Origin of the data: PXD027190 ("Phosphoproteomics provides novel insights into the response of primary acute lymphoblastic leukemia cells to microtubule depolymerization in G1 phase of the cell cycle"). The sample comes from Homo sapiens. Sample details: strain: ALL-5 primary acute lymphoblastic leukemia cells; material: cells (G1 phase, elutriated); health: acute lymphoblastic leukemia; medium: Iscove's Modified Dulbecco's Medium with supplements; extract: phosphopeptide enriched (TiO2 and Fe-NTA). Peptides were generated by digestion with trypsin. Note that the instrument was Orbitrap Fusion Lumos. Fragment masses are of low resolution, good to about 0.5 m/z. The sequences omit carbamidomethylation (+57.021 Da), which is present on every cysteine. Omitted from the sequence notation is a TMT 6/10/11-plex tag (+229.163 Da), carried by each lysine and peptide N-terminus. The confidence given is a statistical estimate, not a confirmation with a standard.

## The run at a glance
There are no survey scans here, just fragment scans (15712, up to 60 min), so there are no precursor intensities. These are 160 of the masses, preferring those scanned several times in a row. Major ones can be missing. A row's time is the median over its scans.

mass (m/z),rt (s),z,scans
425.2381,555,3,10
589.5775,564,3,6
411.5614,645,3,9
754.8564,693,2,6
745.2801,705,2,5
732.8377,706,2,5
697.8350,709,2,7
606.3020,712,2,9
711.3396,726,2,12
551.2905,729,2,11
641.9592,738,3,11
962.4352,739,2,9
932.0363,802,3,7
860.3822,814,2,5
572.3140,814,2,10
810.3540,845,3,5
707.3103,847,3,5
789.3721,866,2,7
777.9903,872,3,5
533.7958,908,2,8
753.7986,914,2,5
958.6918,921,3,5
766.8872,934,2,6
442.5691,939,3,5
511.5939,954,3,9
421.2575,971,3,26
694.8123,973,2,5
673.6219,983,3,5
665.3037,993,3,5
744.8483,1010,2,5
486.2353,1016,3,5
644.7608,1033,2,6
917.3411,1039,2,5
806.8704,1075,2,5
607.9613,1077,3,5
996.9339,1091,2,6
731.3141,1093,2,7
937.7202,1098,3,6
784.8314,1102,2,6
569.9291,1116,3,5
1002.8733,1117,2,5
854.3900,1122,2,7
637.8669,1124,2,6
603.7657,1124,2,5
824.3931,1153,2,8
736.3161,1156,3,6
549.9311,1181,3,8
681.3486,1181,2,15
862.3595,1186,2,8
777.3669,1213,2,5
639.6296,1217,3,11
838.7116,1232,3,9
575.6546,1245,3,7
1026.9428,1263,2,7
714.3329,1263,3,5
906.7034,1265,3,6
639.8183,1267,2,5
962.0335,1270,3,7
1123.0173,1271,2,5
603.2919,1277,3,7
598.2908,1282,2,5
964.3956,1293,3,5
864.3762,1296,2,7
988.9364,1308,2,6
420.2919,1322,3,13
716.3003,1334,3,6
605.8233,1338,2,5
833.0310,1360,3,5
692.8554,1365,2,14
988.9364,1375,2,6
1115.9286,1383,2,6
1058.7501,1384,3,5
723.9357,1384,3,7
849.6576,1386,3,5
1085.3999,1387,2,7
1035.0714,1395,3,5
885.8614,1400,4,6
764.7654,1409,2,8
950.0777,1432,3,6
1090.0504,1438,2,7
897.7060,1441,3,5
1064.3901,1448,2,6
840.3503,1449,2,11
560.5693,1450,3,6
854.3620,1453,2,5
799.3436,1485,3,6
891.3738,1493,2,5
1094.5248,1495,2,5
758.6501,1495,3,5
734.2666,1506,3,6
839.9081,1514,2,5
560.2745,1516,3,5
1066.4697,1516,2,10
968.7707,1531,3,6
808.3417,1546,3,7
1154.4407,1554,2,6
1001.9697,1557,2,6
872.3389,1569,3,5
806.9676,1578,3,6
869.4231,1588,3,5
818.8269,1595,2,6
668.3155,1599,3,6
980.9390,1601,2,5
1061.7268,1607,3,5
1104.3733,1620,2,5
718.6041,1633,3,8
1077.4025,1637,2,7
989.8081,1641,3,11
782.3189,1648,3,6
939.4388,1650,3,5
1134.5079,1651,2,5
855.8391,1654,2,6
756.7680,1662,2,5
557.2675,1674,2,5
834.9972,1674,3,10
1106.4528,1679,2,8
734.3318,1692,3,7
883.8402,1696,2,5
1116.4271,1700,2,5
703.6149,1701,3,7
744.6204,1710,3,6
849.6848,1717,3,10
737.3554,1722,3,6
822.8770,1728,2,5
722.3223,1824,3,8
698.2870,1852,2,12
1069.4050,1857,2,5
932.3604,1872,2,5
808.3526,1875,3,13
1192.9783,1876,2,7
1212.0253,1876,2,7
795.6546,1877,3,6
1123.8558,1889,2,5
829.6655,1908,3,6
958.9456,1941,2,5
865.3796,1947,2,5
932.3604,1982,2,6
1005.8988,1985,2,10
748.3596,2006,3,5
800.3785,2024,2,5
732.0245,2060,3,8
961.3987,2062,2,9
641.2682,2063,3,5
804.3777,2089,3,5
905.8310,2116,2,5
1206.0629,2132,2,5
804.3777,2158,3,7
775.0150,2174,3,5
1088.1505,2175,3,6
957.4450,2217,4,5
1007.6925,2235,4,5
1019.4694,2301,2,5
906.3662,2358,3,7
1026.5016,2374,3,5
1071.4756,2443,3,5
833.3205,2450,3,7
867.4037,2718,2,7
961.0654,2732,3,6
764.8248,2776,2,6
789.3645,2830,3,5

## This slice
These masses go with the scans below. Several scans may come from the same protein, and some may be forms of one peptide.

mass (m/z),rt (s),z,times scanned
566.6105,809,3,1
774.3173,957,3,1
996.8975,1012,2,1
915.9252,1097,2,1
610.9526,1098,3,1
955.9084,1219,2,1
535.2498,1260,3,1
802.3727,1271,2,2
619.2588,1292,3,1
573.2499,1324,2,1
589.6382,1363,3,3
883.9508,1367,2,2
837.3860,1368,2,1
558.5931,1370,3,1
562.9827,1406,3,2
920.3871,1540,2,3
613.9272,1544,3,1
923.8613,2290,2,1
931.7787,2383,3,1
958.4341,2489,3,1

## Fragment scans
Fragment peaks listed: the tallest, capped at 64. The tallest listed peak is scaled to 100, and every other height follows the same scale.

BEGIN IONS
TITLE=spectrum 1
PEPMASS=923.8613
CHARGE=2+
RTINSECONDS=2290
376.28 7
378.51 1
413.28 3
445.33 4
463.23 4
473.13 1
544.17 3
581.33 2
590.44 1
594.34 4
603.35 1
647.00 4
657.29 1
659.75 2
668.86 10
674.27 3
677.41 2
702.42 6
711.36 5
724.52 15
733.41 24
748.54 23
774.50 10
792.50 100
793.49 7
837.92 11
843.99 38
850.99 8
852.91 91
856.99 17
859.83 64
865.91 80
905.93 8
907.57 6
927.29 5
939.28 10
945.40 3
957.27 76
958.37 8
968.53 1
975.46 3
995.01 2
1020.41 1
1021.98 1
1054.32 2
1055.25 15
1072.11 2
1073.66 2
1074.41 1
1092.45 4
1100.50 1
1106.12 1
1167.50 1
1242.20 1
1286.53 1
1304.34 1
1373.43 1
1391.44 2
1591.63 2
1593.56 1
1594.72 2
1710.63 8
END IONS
Proposed peptide: unknown

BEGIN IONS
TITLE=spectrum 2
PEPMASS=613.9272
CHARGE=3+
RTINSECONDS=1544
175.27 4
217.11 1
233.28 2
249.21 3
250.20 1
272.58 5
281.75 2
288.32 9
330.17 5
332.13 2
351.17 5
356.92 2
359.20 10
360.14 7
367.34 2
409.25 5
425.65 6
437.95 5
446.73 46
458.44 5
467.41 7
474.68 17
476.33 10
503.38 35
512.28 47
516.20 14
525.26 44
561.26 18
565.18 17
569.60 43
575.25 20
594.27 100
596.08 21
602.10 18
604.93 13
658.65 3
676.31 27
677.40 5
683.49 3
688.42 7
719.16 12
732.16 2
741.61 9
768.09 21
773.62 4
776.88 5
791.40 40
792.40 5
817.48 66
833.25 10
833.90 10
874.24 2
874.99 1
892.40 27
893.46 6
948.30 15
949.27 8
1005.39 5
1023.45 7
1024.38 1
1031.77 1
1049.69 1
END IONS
Proposed peptide: GSS[+79.9663]FEMTDDDSAIR (tentative, 50%) / GS[+79.9663]SFEMTDDDSAIR (tentative, 50%)
The site of the modification is ambiguous.
Source protein: ATP-dependent RNA helicase DHX30 (DHX30, Q7L2E3)
Explained peaks (best match):
288.32 → y(2)+
359.20 → y(3)+
446.73 → y(8)++
474.68 → b(6)++
476.33 → b(7)-H3PO4++
503.38 → y(9)-H2O++
512.28 → y(9)++
516.20 → b(7)-H2O++
525.26 → b(7)++
561.26 → y(5)+
676.31 → y(6)+
677.40 → y(6)+ iso1
688.42 → b(4)+
741.61 → b(11)++
776.88 → b(12)++
791.40 → y(7)+
792.40 → y(7)+ iso1
817.48 → b(5)+
833.25 → b(13)++
892.40 → y(8)+
893.46 → y(8)+ iso1
948.30 → b(6)+
949.27 → b(6)+ iso1
1005.39 → y(9)-H2O+
1023.45 → y(9)+
1024.38 → y(9)+ iso1

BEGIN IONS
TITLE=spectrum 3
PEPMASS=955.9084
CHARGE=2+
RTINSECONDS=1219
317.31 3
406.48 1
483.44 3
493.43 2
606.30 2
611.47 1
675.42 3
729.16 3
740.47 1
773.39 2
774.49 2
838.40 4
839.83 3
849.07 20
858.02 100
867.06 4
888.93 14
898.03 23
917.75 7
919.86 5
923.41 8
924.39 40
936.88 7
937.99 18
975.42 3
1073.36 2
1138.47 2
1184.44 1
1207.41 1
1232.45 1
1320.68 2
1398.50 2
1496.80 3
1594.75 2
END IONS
Proposed peptide: SPS[+79.9663]QESNVS[+79.9663]LSGSSR (fair, 80%) / S[+79.9663]PSQESNVS[+79.9663]LSGSSR (speculative, 5%)
The site of the modification is ambiguous.
Source protein: Transcription factor HIVEP3 (HIVEP3, Q5T1R4)
Explained peaks (best match):
317.31 → b(1)+
483.44 → b(3)-H3PO4+
493.43 → y(5)+
606.30 → y(6)+
611.47 → b(4)-H3PO4+
675.42 → y(7)-H3PO4+
740.47 → b(5)-H3PO4+
773.39 → y(7)+
774.49 → y(8)-H3PO4+
838.40 → b(5)+
975.42 → y(10)-H3PO4+
1073.36 → y(10)+
1138.47 → b(8)+
1184.44 → y(11)-H2O+
1207.41 → b(9)-H3PO4+
1232.45 → y(12)-H3PO4+
1320.68 → b(10)-H3PO4+
1496.80 → y(14)-H3PO4+

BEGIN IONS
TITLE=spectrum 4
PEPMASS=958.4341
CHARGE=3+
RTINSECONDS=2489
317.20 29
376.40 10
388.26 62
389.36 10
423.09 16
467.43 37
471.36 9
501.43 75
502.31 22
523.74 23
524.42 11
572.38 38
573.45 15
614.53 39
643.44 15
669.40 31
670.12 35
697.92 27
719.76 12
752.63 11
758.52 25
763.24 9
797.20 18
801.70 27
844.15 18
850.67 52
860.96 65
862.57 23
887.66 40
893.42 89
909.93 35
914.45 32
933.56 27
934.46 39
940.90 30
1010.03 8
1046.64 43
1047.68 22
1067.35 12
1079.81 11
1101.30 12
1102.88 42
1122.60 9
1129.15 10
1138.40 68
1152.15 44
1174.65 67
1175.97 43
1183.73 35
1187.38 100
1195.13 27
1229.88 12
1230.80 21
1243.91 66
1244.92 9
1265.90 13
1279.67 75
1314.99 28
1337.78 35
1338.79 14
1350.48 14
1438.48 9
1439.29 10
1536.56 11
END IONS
Proposed peptide: LSAITM[+15.9949]ALQYGS[+79.9663]ES[+79.9663]EEDAALAAAR (firm, 99%)
Source protein: Protein polybromo-1 (PBRM1, Q86U86)
Explained peaks:
317.20 → y(3)+
388.26 → y(4)+
389.36 → y(4)+ iso1
501.43 → y(5)+ or b(3)+
572.38 → y(6)+
573.45 → y(6)+ iso1
614.53 → b(4)+
643.44 → y(7)+
697.92 → b(11)++
758.52 → y(8)+
797.20 → b(13)-H3PO4++
850.67 → y(15)++
862.57 → b(6)+
887.66 → y(9)+
914.45 → y(16)++
933.56 → b(7)+
1046.64 → b(8)+
1047.68 → b(8)+ iso1
1067.35 → b(17)-H3PO4++
1079.81 → y(19)++
1102.88 → b(18)-H3PO4++
1138.40 → b(19)-H3PO4++ or y(21)-H3PO4++
1174.65 → b(9)+
1183.73 → y(11)+
1187.38 → y(21)++ or b(19)++
1243.91 → b(20)++
1265.90 → b(22)-H3PO4++ or y(23)++
1314.99 → b(22)++
1337.78 → b(10)+
1338.79 → b(10)+ iso1
1350.48 → b(23)++
1536.56 → y(14)+

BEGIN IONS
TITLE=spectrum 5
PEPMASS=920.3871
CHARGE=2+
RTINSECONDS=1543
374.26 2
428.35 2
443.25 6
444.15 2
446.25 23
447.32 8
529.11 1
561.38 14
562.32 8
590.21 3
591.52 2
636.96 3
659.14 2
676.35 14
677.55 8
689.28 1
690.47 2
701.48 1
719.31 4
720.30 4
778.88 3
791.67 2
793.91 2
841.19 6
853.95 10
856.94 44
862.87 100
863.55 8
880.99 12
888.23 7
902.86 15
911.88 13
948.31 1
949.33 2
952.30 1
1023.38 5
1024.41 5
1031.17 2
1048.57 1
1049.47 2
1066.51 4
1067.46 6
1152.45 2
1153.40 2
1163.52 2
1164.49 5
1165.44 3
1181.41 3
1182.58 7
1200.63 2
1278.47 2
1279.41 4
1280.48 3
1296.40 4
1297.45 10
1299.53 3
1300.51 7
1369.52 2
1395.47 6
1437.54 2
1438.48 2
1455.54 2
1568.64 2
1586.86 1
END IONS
Proposed peptide: GSS[+79.9663]FEMTDDDSAIR (good, 85%) / GS[+79.9663]SFEMTDDDSAIR (speculative, 10%)
The site of the modification is ambiguous.
Source protein: ATP-dependent RNA helicase DHX30 (DHX30, Q7L2E3)
Explained peaks (best match):
374.26 → b(2)+
428.35 → y(4)-H2O+
443.25 → b(3)-H3PO4+
444.15 → b(3)-H3PO4+ iso1
446.25 → y(4)+
447.32 → y(4)+ iso1
561.38 → y(5)+
590.21 → b(4)-H3PO4+
676.35 → y(6)+
719.31 → b(5)-H3PO4+
1023.38 → y(9)+
1049.47 → b(7)+
1066.51 → b(8)-H3PO4+
1152.45 → y(10)+
1153.40 → y(10)+ iso1
1164.49 → b(8)+
1165.44 → b(8)+ iso1
1181.41 → b(9)-H3PO4+
1279.41 → b(9)+
1280.48 → b(9)+ iso1
1296.40 → b(10)-H3PO4+
1299.53 → y(11)+
1455.54 → y(13)-H3PO4+

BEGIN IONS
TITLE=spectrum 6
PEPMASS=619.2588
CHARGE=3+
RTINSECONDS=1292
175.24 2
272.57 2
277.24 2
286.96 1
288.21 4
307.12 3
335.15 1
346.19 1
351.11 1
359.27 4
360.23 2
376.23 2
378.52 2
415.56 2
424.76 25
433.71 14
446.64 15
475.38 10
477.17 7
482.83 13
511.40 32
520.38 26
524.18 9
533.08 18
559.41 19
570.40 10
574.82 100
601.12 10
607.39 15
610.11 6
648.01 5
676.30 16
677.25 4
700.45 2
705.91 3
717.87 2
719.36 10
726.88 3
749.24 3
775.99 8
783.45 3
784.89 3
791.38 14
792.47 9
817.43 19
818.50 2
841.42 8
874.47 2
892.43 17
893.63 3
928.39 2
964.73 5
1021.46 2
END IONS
Proposed peptide: GSS[+79.9663]FEM[+15.9949]TDDDSAIR (tentative, 50%) / GS[+79.9663]SFEM[+15.9949]TDDDSAIR (tentative, 50%)
The site of the modification is ambiguous.
Source protein: ATP-dependent RNA helicase DHX30 (DHX30, Q7L2E3)
Explained peaks (best match):
175.24 → y(1)+
288.21 → y(2)+
359.27 → y(3)+
446.64 → y(8)++
482.83 → b(6)++
511.40 → y(9)-H2O++
520.38 → y(9)++
524.18 → b(7)-H2O++ or b(3)-NH3+
533.08 → b(7)++
676.30 → y(6)+
677.25 → y(6)+ iso1
700.45 → b(11)-H3PO4++
705.91 → b(10)++
719.36 → b(5)-H3PO4+
749.24 → b(11)++
775.99 → b(12)-H2O++
784.89 → b(12)++
791.38 → y(7)+
817.43 → b(5)+
818.50 → b(5)+ iso1
841.42 → b(13)++
892.43 → y(8)+
893.63 → y(8)+ iso1

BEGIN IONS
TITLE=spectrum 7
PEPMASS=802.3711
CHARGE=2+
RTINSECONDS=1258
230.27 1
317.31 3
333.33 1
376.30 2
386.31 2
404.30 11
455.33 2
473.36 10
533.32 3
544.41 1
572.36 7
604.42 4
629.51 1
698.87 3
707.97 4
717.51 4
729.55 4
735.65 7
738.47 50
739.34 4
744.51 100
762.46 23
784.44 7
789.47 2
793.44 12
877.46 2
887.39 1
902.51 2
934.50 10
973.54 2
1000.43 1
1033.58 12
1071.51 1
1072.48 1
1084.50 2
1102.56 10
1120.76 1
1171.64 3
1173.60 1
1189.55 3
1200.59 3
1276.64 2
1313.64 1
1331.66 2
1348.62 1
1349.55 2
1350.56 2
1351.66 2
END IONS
Proposed peptide: SS[+79.9663]SVGCLAEASAR (good, 90%) / S[+79.9663]SSVGCLAEASAR (speculative, 5%)
The site of the modification is ambiguous.
Source protein: Transcription factor HIVEP3 (HIVEP3, Q5T1R4)
Explained peaks (best match):
317.31 → b(1)+
404.30 → y(4)+
473.36 → b(3)-H3PO4+
533.32 → y(5)+
572.36 → b(4)-H3PO4+
604.42 → y(6)+
629.51 → b(5)-H3PO4+
717.51 → y(7)+
789.47 → b(6)-H3PO4+
793.44 → precursor-H2O++
877.46 → y(8)+
887.39 → b(6)+
902.51 → b(7)-H3PO4+
934.50 → y(9)+
973.54 → b(8)-H3PO4+
1033.58 → y(10)+
1071.51 → b(8)+
1072.48 → b(8)+ iso1
1102.56 → b(9)-H3PO4+ or y(11)-H2O+
1173.60 → b(10)-H3PO4+
1189.55 → y(12)-H3PO4+
1200.59 → b(9)+
1331.66 → b(12)-H3PO4+

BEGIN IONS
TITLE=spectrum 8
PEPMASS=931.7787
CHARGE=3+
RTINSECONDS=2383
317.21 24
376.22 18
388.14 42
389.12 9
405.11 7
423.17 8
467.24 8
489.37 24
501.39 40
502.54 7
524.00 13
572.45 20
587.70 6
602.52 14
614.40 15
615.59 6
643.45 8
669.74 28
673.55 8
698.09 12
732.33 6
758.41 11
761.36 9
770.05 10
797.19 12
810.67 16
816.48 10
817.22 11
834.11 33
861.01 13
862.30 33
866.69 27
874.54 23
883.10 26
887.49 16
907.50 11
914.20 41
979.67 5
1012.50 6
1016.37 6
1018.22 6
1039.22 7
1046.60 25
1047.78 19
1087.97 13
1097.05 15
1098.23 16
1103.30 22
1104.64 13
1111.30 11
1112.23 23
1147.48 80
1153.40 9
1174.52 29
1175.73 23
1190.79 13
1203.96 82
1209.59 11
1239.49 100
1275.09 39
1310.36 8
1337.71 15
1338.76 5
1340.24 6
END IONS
Compared with scan 4, the neutral mass is about 79.97 Da lighter. Recurring here: scan 4's b(9)+, b(10)+, y(3)+, y(4)+, y(6)+, y(7)+, y(8)+ and y(9)+. Shifted by that mass, divided by the ion's charge: that scan's b(20)++ to 1203.96, b(23)++ to 1310.36, y(15)++ to 810.67, y(16)++ to 874.54.
Proposed peptide: LSAITM[+15.9949]ALQYGS[+79.9663]ESEEDAALAAAR (good, 90%) / LSAITM[+15.9949]ALQYGSES[+79.9663]EEDAALAAAR (speculative, 5%)
The site of the modification is ambiguous.
Source protein: Protein polybromo-1 (PBRM1, Q86U86)
Explained peaks (best match):
317.21 → y(3)+
388.14 → y(4)+
389.12 → y(4)+ iso1
501.39 → y(5)+ or b(3)+
572.45 → y(6)+
614.40 → b(4)+
615.59 → b(4)+ iso1
643.45 → y(7)+
732.33 → b(12)-H3PO4++
758.41 → y(8)+
761.36 → y(15)-H3PO4++
797.19 → b(13)-H3PO4++
810.67 → y(15)++
862.30 → b(6)+
874.54 → y(16)++
887.49 → y(9)+
1016.37 → y(10)+
1046.60 → b(8)+
1047.78 → b(8)+ iso1
1098.23 → b(19)-H3PO4++ or y(21)-H3PO4++
1147.48 → y(21)++ or b(19)++
1174.52 → b(9)+
1203.96 → b(20)++
1239.49 → b(21)++
1310.36 → b(23)++
1337.71 → b(10)+
1338.76 → b(10)+ iso1

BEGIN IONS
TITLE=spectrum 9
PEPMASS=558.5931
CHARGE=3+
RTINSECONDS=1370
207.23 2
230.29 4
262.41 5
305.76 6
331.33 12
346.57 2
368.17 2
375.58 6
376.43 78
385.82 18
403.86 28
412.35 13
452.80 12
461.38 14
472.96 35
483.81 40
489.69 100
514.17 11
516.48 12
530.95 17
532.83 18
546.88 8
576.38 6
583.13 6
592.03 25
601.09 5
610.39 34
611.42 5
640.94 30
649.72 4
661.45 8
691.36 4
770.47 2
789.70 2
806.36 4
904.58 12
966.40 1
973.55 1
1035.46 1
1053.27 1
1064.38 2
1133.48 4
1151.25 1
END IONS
Proposed peptide: TYS[+79.9663]QDCSFK (good, 85%) / T[+79.9663]YSQDCSFK (speculative, 10%)
The site of the modification is ambiguous.
Source protein: Protein polybromo-1 (PBRM1, Q86U86)
Explained peaks (best match):
262.41 → y(2)++
305.76 → y(3)++
331.33 → b(1)+
346.57 → b(4)-H3PO4++
376.43 → y(1)+
385.82 → y(4)++
403.86 → b(5)-H3PO4++
452.80 → b(5)++
483.81 → b(6)-H3PO4++
532.83 → b(6)++
576.38 → b(7)++
601.09 → b(8)-H3PO4++
610.39 → y(3)+
611.42 → y(3)+ iso1
640.94 → b(8)-H2O++
661.45 → b(3)+
691.36 → b(4)-H3PO4+
770.47 → y(4)+
904.58 → b(5)+
1133.48 → b(7)-H2O+

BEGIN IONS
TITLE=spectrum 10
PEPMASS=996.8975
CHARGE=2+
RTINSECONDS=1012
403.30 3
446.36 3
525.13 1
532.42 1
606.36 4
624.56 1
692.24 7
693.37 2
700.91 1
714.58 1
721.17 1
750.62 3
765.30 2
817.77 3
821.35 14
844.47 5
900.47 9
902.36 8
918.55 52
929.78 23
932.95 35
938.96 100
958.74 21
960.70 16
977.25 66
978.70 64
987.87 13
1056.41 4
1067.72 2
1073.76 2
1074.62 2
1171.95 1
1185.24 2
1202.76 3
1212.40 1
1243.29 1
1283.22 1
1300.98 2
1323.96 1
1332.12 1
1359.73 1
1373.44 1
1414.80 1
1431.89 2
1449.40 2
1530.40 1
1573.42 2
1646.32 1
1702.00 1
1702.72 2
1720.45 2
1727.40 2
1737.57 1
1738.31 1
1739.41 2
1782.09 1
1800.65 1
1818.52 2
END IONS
Proposed peptide: SECSGASS[+79.9663]PECEVER (fair, 65%) / SECSGAS[+79.9663]SPECEVER (speculative, 30%)
The site of the modification is ambiguous.
Source protein: SH3 domain-binding protein 5 (SH3BP5, O60239)
Explained peaks (best match):
403.30 → y(3)+
446.36 → b(2)+
606.36 → b(3)+
692.24 → y(5)+
750.62 → b(5)+
821.35 → y(6)+ or b(6)+
900.47 → y(7)-H2O+
918.55 → y(7)+
977.25 → b(8)-H3PO4+
987.87 → precursor-H2O++
1202.76 → y(11)-H3PO4+
1449.40 → y(13)-H3PO4+
1818.52 → b(14)+

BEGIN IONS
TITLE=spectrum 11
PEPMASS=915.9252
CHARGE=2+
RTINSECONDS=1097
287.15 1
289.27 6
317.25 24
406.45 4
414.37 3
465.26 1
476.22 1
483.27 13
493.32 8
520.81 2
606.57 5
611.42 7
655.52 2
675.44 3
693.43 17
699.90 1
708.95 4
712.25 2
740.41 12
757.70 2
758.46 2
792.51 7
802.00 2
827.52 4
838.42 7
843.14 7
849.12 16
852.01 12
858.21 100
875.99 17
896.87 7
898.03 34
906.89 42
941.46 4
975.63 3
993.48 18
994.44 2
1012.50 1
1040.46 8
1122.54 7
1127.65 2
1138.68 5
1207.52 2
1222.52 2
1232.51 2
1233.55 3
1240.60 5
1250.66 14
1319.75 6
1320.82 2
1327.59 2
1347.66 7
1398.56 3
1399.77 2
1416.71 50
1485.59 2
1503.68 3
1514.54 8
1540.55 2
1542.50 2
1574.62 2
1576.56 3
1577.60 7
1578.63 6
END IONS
Proposed peptide: SPS[+79.9663]QESNVSLSGSSR (firm, 99%)
Source protein: Transcription factor HIVEP3 (HIVEP3, Q5T1R4)
Explained peaks:
289.27 → a(1)+
317.25 → b(1)+
406.45 → y(4)+
414.37 → b(2)+
483.27 → b(3)-H3PO4+
493.32 → y(5)+
606.57 → y(6)+
611.42 → b(4)-H3PO4+
675.44 → y(7)-H2O+
693.43 → y(7)+
708.95 → y(14)-H3PO4++
740.41 → b(5)-H3PO4+
792.51 → y(8)+
827.52 → b(6)-H3PO4+
838.42 → b(5)+
906.89 → precursor-H2O++
941.46 → b(7)-H3PO4+
975.63 → y(10)-H2O+
993.48 → y(10)+
994.44 → y(10)+ iso1
1040.46 → b(8)-H3PO4+
1122.54 → y(11)+
1127.65 → b(9)-H3PO4+
1138.68 → b(8)+
1233.55 → y(12)-NH3+
1240.60 → b(10)-H3PO4+
1250.66 → y(12)+
1319.75 → y(13)-H3PO4+
1320.82 → y(13)-H3PO4+ iso1
1416.71 → y(14)-H3PO4+
1514.54 → y(14)+

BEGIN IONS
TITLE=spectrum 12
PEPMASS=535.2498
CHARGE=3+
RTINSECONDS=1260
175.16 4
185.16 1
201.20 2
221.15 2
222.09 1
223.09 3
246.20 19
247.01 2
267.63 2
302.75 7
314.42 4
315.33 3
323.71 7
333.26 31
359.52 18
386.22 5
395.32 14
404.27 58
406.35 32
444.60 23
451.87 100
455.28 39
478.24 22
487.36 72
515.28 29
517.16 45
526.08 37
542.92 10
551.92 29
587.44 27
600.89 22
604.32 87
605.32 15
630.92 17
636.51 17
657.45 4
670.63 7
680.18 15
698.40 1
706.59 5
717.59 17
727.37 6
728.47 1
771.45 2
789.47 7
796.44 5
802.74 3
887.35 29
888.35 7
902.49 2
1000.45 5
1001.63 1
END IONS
The same neutral mass as scan 7, at another charge and at about the same time. Shared peaks include that scan's b(6)+, y(4)+ and y(6)+.
Proposed peptide: SS[+79.9663]SVGCLAEASAR (tentative, 55%) / S[+79.9663]SSVGCLAEASAR (tentative, 40%)
The site of the modification is ambiguous.
Source protein: Transcription factor HIVEP3 (HIVEP3, Q5T1R4)
Explained peaks (best match):
175.16 → y(1)+
246.20 → y(2)+
302.75 → y(6)++
333.26 → y(3)+
359.52 → y(7)++
395.32 → b(6)-H3PO4++
404.27 → y(4)+
444.60 → b(6)++
451.87 → b(7)-H3PO4++
487.36 → b(8)-H3PO4++
515.28 → y(5)-H2O+
517.16 → y(10)++
551.92 → b(9)-H3PO4++ or y(11)-H2O++
587.44 → b(10)-H3PO4++
600.89 → b(9)++
604.32 → y(6)+
605.32 → y(6)+ iso1
630.92 → b(11)-H3PO4++
636.51 → b(10)++
680.18 → b(11)++
706.59 → b(12)-H2O++
727.37 → b(5)+
728.47 → b(5)+ iso1
789.47 → b(6)-H3PO4+
887.35 → b(6)+
888.35 → b(6)+ iso1
902.49 → b(7)-H3PO4+
1000.45 → b(7)+
1001.63 → b(7)+ iso1

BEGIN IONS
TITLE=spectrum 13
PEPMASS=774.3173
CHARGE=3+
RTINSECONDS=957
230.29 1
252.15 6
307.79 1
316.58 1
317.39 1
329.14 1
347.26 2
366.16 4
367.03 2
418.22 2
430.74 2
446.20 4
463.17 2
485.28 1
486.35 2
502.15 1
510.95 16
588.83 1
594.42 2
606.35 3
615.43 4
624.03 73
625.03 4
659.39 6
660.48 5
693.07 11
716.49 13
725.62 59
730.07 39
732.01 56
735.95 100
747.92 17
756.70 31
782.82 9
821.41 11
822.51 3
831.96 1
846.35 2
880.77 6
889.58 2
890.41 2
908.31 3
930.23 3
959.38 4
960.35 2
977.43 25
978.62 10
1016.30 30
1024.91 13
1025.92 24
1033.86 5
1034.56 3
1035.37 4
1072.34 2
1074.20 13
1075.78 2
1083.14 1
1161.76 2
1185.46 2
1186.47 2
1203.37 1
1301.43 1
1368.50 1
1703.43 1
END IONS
Proposed peptide: SECSGASS[+79.9663]PECEVERGDR (good, 95%)
Source protein: SH3 domain-binding protein 5 (SH3BP5, O60239)
Explained peaks:
252.15 → y(4)++
347.26 → y(3)+
366.16 → y(6)++
418.22 → a(2)+
430.74 → y(7)++
446.20 → b(2)+
510.95 → y(8)++ or y(14)-H3PO4+++
606.35 → b(3)+
624.03 → y(10)++
693.07 → b(4)+
821.41 → b(6)+
822.51 → b(6)+ iso1
889.58 → y(16)-H3PO4++
908.31 → b(7)+
977.43 → b(8)-H3PO4+
978.62 → b(8)-H3PO4+ iso1
1016.30 → b(16)++
1024.91 → b(17)-H3PO4++
1074.20 → b(17)++
1301.43 → b(10)+

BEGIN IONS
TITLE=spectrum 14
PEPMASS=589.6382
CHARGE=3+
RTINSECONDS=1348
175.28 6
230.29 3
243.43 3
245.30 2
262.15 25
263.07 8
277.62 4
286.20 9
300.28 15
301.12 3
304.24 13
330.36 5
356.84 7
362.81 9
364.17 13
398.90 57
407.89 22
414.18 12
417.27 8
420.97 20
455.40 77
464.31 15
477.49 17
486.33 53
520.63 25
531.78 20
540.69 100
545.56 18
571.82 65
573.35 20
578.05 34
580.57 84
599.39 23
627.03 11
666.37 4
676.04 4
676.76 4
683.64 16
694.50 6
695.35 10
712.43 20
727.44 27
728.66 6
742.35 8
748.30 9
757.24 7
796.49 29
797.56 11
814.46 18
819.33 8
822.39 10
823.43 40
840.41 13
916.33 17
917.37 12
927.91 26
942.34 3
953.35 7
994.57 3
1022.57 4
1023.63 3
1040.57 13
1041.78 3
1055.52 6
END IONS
Proposed peptide: QQIQSIQQS[+79.9663]IER (firm, 99%)
Source protein: NHP2-like protein 1 (SNU13, P55769)
Explained peaks:
175.28 → y(1)+
286.20 → y(2)-H2O+
304.24 → y(2)+
330.36 → a(1)+
356.84 → y(5)++
407.89 → b(5)++
417.27 → y(3)+
420.97 → y(6)++
455.40 → b(6)-H2O++
464.31 → b(6)++
477.49 → y(7)++
486.33 → b(2)+ or y(4)-H3PO4+
520.63 → y(8)++
599.39 → b(3)+
627.03 → b(9)-H3PO4++
676.04 → b(9)++
683.64 → b(10)-H3PO4++
695.35 → y(5)-NH3+
712.43 → y(5)+
727.44 → b(4)+
742.35 → y(6)-H3PO4+
796.49 → b(5)-H2O+
797.56 → b(5)-H2O+ iso1
814.46 → b(5)+
822.39 → y(6)-H2O+
840.41 → y(6)+
953.35 → y(7)+
1022.57 → y(8)-H2O+
1023.63 → y(8)-H2O+ iso1
1040.57 → y(8)+
1055.52 → b(7)+

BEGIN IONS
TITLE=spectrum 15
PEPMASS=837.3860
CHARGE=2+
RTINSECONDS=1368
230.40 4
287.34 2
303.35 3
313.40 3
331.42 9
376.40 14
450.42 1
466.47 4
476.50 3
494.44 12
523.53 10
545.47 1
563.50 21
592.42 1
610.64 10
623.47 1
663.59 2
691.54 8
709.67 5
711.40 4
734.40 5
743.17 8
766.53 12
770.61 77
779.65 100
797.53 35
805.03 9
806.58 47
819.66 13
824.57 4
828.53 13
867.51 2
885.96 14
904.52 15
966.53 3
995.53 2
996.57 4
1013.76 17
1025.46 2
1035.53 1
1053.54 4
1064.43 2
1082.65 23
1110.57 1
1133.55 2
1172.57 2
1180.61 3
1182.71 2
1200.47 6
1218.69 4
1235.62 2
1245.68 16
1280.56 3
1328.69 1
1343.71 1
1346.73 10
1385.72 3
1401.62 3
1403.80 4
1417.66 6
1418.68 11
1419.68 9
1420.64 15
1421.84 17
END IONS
The same neutral mass as scan 9, in a different charge state and at about the same time. Recurring here: scan 9's b(1)+, b(5)+, y(1)+, y(3)+ and y(4)+.
Proposed peptide: TYS[+79.9663]QDCSFK (firm, 99%)
Source protein: Protein polybromo-1 (PBRM1, Q86U86)
Explained peaks:
303.35 → a(1)+
331.42 → b(1)+
376.40 → y(1)+
466.47 → a(2)+
476.50 → b(2)-H2O+
494.44 → b(2)+
523.53 → y(2)+
563.50 → b(3)-H3PO4+
610.64 → y(3)+
691.54 → b(4)-H3PO4+
770.61 → y(4)+
806.58 → b(5)-H3PO4+
828.53 → precursor-H2O++
867.51 → y(5)-H2O+
904.52 → b(5)+
966.53 → b(6)-H3PO4+
996.57 → y(6)-NH3+
1013.76 → y(6)+
1053.54 → b(7)-H3PO4+
1064.43 → b(6)+
1082.65 → y(7)-H3PO4+
1133.55 → b(7)-H2O+
1180.61 → y(7)+
1245.68 → y(8)-H3PO4+
1280.56 → b(8)-H2O+
1343.71 → y(8)+

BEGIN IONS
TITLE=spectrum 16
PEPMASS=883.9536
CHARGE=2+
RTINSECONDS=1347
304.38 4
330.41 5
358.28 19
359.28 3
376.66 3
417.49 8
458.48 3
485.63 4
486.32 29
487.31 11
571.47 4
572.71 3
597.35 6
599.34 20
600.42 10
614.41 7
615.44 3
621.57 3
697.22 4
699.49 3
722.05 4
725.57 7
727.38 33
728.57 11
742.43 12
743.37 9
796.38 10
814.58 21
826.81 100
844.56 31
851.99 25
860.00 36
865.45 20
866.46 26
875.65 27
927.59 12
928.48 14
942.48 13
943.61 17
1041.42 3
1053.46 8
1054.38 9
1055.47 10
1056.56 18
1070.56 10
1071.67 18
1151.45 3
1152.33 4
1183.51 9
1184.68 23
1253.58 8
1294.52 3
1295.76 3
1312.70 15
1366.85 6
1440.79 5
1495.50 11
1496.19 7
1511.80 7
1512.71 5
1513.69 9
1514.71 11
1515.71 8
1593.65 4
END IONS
The same neutral mass as scan 14, at another charge and at about the same time. Shared peaks include that scan's b(3)+, b(4)+, b(5)+ and y(2)+.
Proposed peptide: QQIQSIQQS[+79.9663]IER (good, 95%)
Source protein: NHP2-like protein 1 (SNU13, P55769)
Explained peaks:
304.38 → y(2)+
330.41 → a(1)+
358.28 → b(1)+
359.28 → b(1)+ iso1
458.48 → a(2)+
486.32 → b(2)+ or y(4)-H3PO4+
571.47 → a(3)+
599.34 → b(3)+
600.42 → b(3)+ iso1
614.41 → y(5)-H3PO4+
615.44 → y(5)-H3PO4+ iso1
699.49 → a(4)+
727.38 → b(4)+
728.57 → b(4)+ iso1
742.43 → y(6)-H3PO4+
796.38 → b(5)-H2O+
814.58 → b(5)+
927.59 → b(6)+
942.48 → y(8)-H3PO4+
1070.56 → y(9)-H3PO4+
1151.45 → y(9)-NH3+

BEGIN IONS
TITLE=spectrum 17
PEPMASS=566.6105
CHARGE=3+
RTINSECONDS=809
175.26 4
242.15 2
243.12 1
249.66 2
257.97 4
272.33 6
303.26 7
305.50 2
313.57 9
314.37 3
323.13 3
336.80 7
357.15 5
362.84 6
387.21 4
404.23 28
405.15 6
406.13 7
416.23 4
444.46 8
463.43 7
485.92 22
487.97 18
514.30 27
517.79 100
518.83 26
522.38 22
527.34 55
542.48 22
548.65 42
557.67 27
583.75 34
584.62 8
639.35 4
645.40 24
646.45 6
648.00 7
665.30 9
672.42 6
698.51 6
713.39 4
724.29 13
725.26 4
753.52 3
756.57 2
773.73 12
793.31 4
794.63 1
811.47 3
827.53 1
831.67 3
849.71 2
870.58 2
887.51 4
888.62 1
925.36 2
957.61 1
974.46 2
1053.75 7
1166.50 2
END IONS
Proposed peptide: AS[+79.9663]QQSNQIQTQR (firm, 99%)
Source protein: CTD small phosphatase-like protein 2 (CTDSPL2, Q05D32)
Explained peaks:
175.26 → y(1)+
303.26 → y(2)+
404.23 → y(3)+
405.15 → y(3)+ iso1
444.46 → y(7)++
463.43 → b(6)++
487.97 → y(8)++
514.30 → y(4)-H2O+
527.34 → b(7)++
583.75 → b(8)++
645.40 → y(5)+
646.45 → y(5)+ iso1
648.00 → b(9)++
698.51 → b(10)++
724.29 → b(4)+
725.26 → b(4)+ iso1
753.52 → b(11)-H2O++
773.73 → y(6)+
793.31 → b(5)-H2O+
811.47 → b(5)+
827.53 → b(6)-H3PO4+
887.51 → y(7)+
888.62 → y(7)+ iso1
925.36 → b(6)+
974.46 → y(8)+
1166.50 → b(8)+

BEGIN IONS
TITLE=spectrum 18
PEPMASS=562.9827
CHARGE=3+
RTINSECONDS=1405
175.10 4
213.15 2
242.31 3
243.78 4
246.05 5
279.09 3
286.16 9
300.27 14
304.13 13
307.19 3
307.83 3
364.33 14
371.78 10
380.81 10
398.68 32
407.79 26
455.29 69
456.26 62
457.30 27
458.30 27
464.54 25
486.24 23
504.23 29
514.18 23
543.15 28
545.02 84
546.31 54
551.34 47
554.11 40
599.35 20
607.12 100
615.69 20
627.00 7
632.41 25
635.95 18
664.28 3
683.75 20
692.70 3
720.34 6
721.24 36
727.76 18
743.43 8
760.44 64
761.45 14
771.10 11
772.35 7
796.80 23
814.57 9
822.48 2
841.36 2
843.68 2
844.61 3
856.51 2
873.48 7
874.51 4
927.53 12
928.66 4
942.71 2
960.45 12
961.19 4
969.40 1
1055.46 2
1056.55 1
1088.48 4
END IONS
Relative to scan 16, this peptide measures about 79.97 Da lighter. Recurring here: that scan's b(3)+, b(5)+, b(6)+ and y(2)+.
Proposed peptide: QQIQSIQQSIER (firm, 99%)
Source protein: NHP2-like protein 1 (SNU13, P55769)
Explained peaks:
175.10 → y(1)+
286.16 → y(2)-H2O+
300.27 → b(3)++
304.13 → y(2)+
364.33 → b(4)++
371.78 → y(6)-H2O++
380.81 → y(6)++
407.79 → b(5)++
455.29 → b(6)-H2O++
458.30 → a(2)+
464.54 → b(6)++
486.24 → b(2)+ or y(4)-H2O+
504.23 → y(4)+
545.02 → y(9)++
599.35 → b(3)+
627.00 → b(9)-H2O++
632.41 → y(5)+
635.95 → b(9)++
692.70 → b(10)++
743.43 → y(6)-NH3+
760.44 → y(6)+
761.45 → y(6)+ iso1
814.57 → b(5)+
873.48 → y(7)+
874.51 → y(7)+ iso1
927.53 → b(6)+
928.66 → b(6)+ iso1
960.45 → y(8)+
1055.46 → b(7)+
1056.55 → b(7)+ iso1
1088.48 → y(9)+

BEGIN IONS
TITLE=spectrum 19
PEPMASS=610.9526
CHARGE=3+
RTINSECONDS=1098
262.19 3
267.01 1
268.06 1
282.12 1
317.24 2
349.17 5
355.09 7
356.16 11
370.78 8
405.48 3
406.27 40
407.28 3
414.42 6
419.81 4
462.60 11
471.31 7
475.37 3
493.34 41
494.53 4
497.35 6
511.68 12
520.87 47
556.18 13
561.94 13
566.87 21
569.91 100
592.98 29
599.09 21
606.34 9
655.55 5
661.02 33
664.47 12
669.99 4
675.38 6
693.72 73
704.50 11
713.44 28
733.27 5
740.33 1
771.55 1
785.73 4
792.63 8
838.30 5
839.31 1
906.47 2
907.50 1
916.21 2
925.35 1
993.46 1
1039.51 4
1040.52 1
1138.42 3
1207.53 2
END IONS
Same neutral mass as scan 11, in a different charge state and at about the same time. A modification may sit on another residue here, which would move the fragments between the two sites. Recurring here: that scan's b(5)+, b(8)+, y(4)+, y(5)+, y(6)+ and y(8)+.
Proposed peptide: S[+79.9663]PSQESNVSLSGSSR (tentative, 60%) / SPS[+79.9663]QESNVSLSGSSR (tentative, 40%)
The site of the modification is ambiguous.
Source protein: Transcription factor HIVEP3 (HIVEP3, Q5T1R4)
Explained peaks (best match):
262.19 → y(2)+
349.17 → y(3)+
370.78 → b(5)-H3PO4++
406.27 → y(4)+
407.28 → y(4)+ iso1
471.31 → b(7)-H3PO4++
475.37 → y(5)-H2O+
493.34 → y(5)+
494.53 → y(5)+ iso1
497.35 → y(10)++
561.94 → y(11)++
569.91 → b(8)++
606.34 → y(6)+
661.02 → b(10)-H2O++
664.47 → b(11)-H3PO4++
675.38 → y(7)-H2O+
704.50 → b(11)-H2O++
713.44 → b(11)++
785.73 → b(13)++
792.63 → y(8)+
838.30 → b(5)+
839.31 → b(5)+ iso1
906.47 → y(9)+
1039.51 → b(7)+
1138.42 → b(8)+

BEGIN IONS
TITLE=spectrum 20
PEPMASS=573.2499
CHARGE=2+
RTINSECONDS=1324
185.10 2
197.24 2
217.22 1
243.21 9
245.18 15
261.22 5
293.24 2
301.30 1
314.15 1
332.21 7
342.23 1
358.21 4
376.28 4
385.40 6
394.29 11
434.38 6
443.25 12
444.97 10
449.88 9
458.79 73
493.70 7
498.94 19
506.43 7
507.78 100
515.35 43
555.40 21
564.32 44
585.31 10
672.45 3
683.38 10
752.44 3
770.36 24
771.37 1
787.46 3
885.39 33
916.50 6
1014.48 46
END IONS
Proposed peptide: ANS[+79.9663]TSDEL (good, 95%)
Source protein: Multiple inositol polyphosphate phosphatase 1 (MINPP1, Q9UNW1)
Explained peaks:
243.21 → y(2)-H2O+
261.22 → y(2)+
301.30 → b(1)+
358.21 → y(3)-H2O+
376.28 → y(3)+
585.31 → b(4)-H3PO4+
672.45 → b(5)-H3PO4+
683.38 → b(4)+
752.44 → b(5)-H2O+
770.36 → b(5)+
771.37 → b(5)+ iso1
787.46 → b(6)-H3PO4+
885.39 → b(6)+
916.50 → b(7)-H3PO4+
1014.48 → b(7)+

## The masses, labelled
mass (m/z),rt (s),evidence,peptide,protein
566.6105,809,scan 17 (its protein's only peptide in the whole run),AS[+79.9663]QQSNQIQTQR,CTDSPL2 (rests on one peptide)
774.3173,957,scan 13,SECSGASS[+79.9663]PECEVERGDR,SH3BP5
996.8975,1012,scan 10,SECSGASS[+79.9663]PECEVER (site uncertain),SH3BP5
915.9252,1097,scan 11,SPS[+79.9663]QESNVSLSGSSR,HIVEP3
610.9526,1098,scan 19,S[+79.9663]PSQESNVSLSGSSR (site uncertain),HIVEP3
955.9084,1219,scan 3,SPS[+79.9663]QESNVS[+79.9663]LSGSSR (site uncertain),HIVEP3
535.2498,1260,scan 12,SS[+79.9663]SVGCLAEASAR (site uncertain),HIVEP3
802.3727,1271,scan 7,SS[+79.9663]SVGCLAEASAR (site uncertain),HIVEP3
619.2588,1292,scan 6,GSS[+79.9663]FEM[+15.9949]TDDDSAIR (site uncertain),DHX30
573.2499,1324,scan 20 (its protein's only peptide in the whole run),ANS[+79.9663]TSDEL,MINPP1 (rests on one peptide)
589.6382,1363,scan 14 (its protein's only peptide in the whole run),QQIQSIQQS[+79.9663]IER,SNU13 (rests on one peptide)
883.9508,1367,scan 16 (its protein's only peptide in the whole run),QQIQSIQQS[+79.9663]IER,SNU13 (rests on one peptide)
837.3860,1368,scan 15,TYS[+79.9663]QDCSFK,PBRM1
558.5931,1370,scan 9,TYS[+79.9663]QDCSFK (site uncertain),PBRM1
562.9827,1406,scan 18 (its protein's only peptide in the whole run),QQIQSIQQSIER,SNU13 (rests on one peptide)
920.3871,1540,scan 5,GSS[+79.9663]FEMTDDDSAIR (site uncertain),DHX30
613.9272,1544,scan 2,GSS[+79.9663]FEMTDDDSAIR (site uncertain),DHX30
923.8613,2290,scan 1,unassigned,-
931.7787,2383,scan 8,LSAITM[+15.9949]ALQYGS[+79.9663]ESEEDAALAAAR (site uncertain),PBRM1
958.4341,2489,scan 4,LSAITM[+15.9949]ALQYGS[+79.9663]ES[+79.9663]EEDAALAAAR,PBRM1

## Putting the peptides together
- Scans 3, 7, 11, 12 and 19: 2 peptides of Transcription factor HIVEP3 (HIVEP3, Q5T1R4). These scans cover residues 931-945 and 2352-2364 of its 2406 residues.
- Scans 4, 8, 9 and 15: 2 peptides of Protein polybromo-1 (PBRM1, Q86U86). These scans cover residues 342-365 and 946-954 of its 1689 residues.
- Scans 10 and 13: 2 peptides of SH3 domain-binding protein 5 (SH3BP5, O60239). These scans cover residues 369-386 of its 455 residues.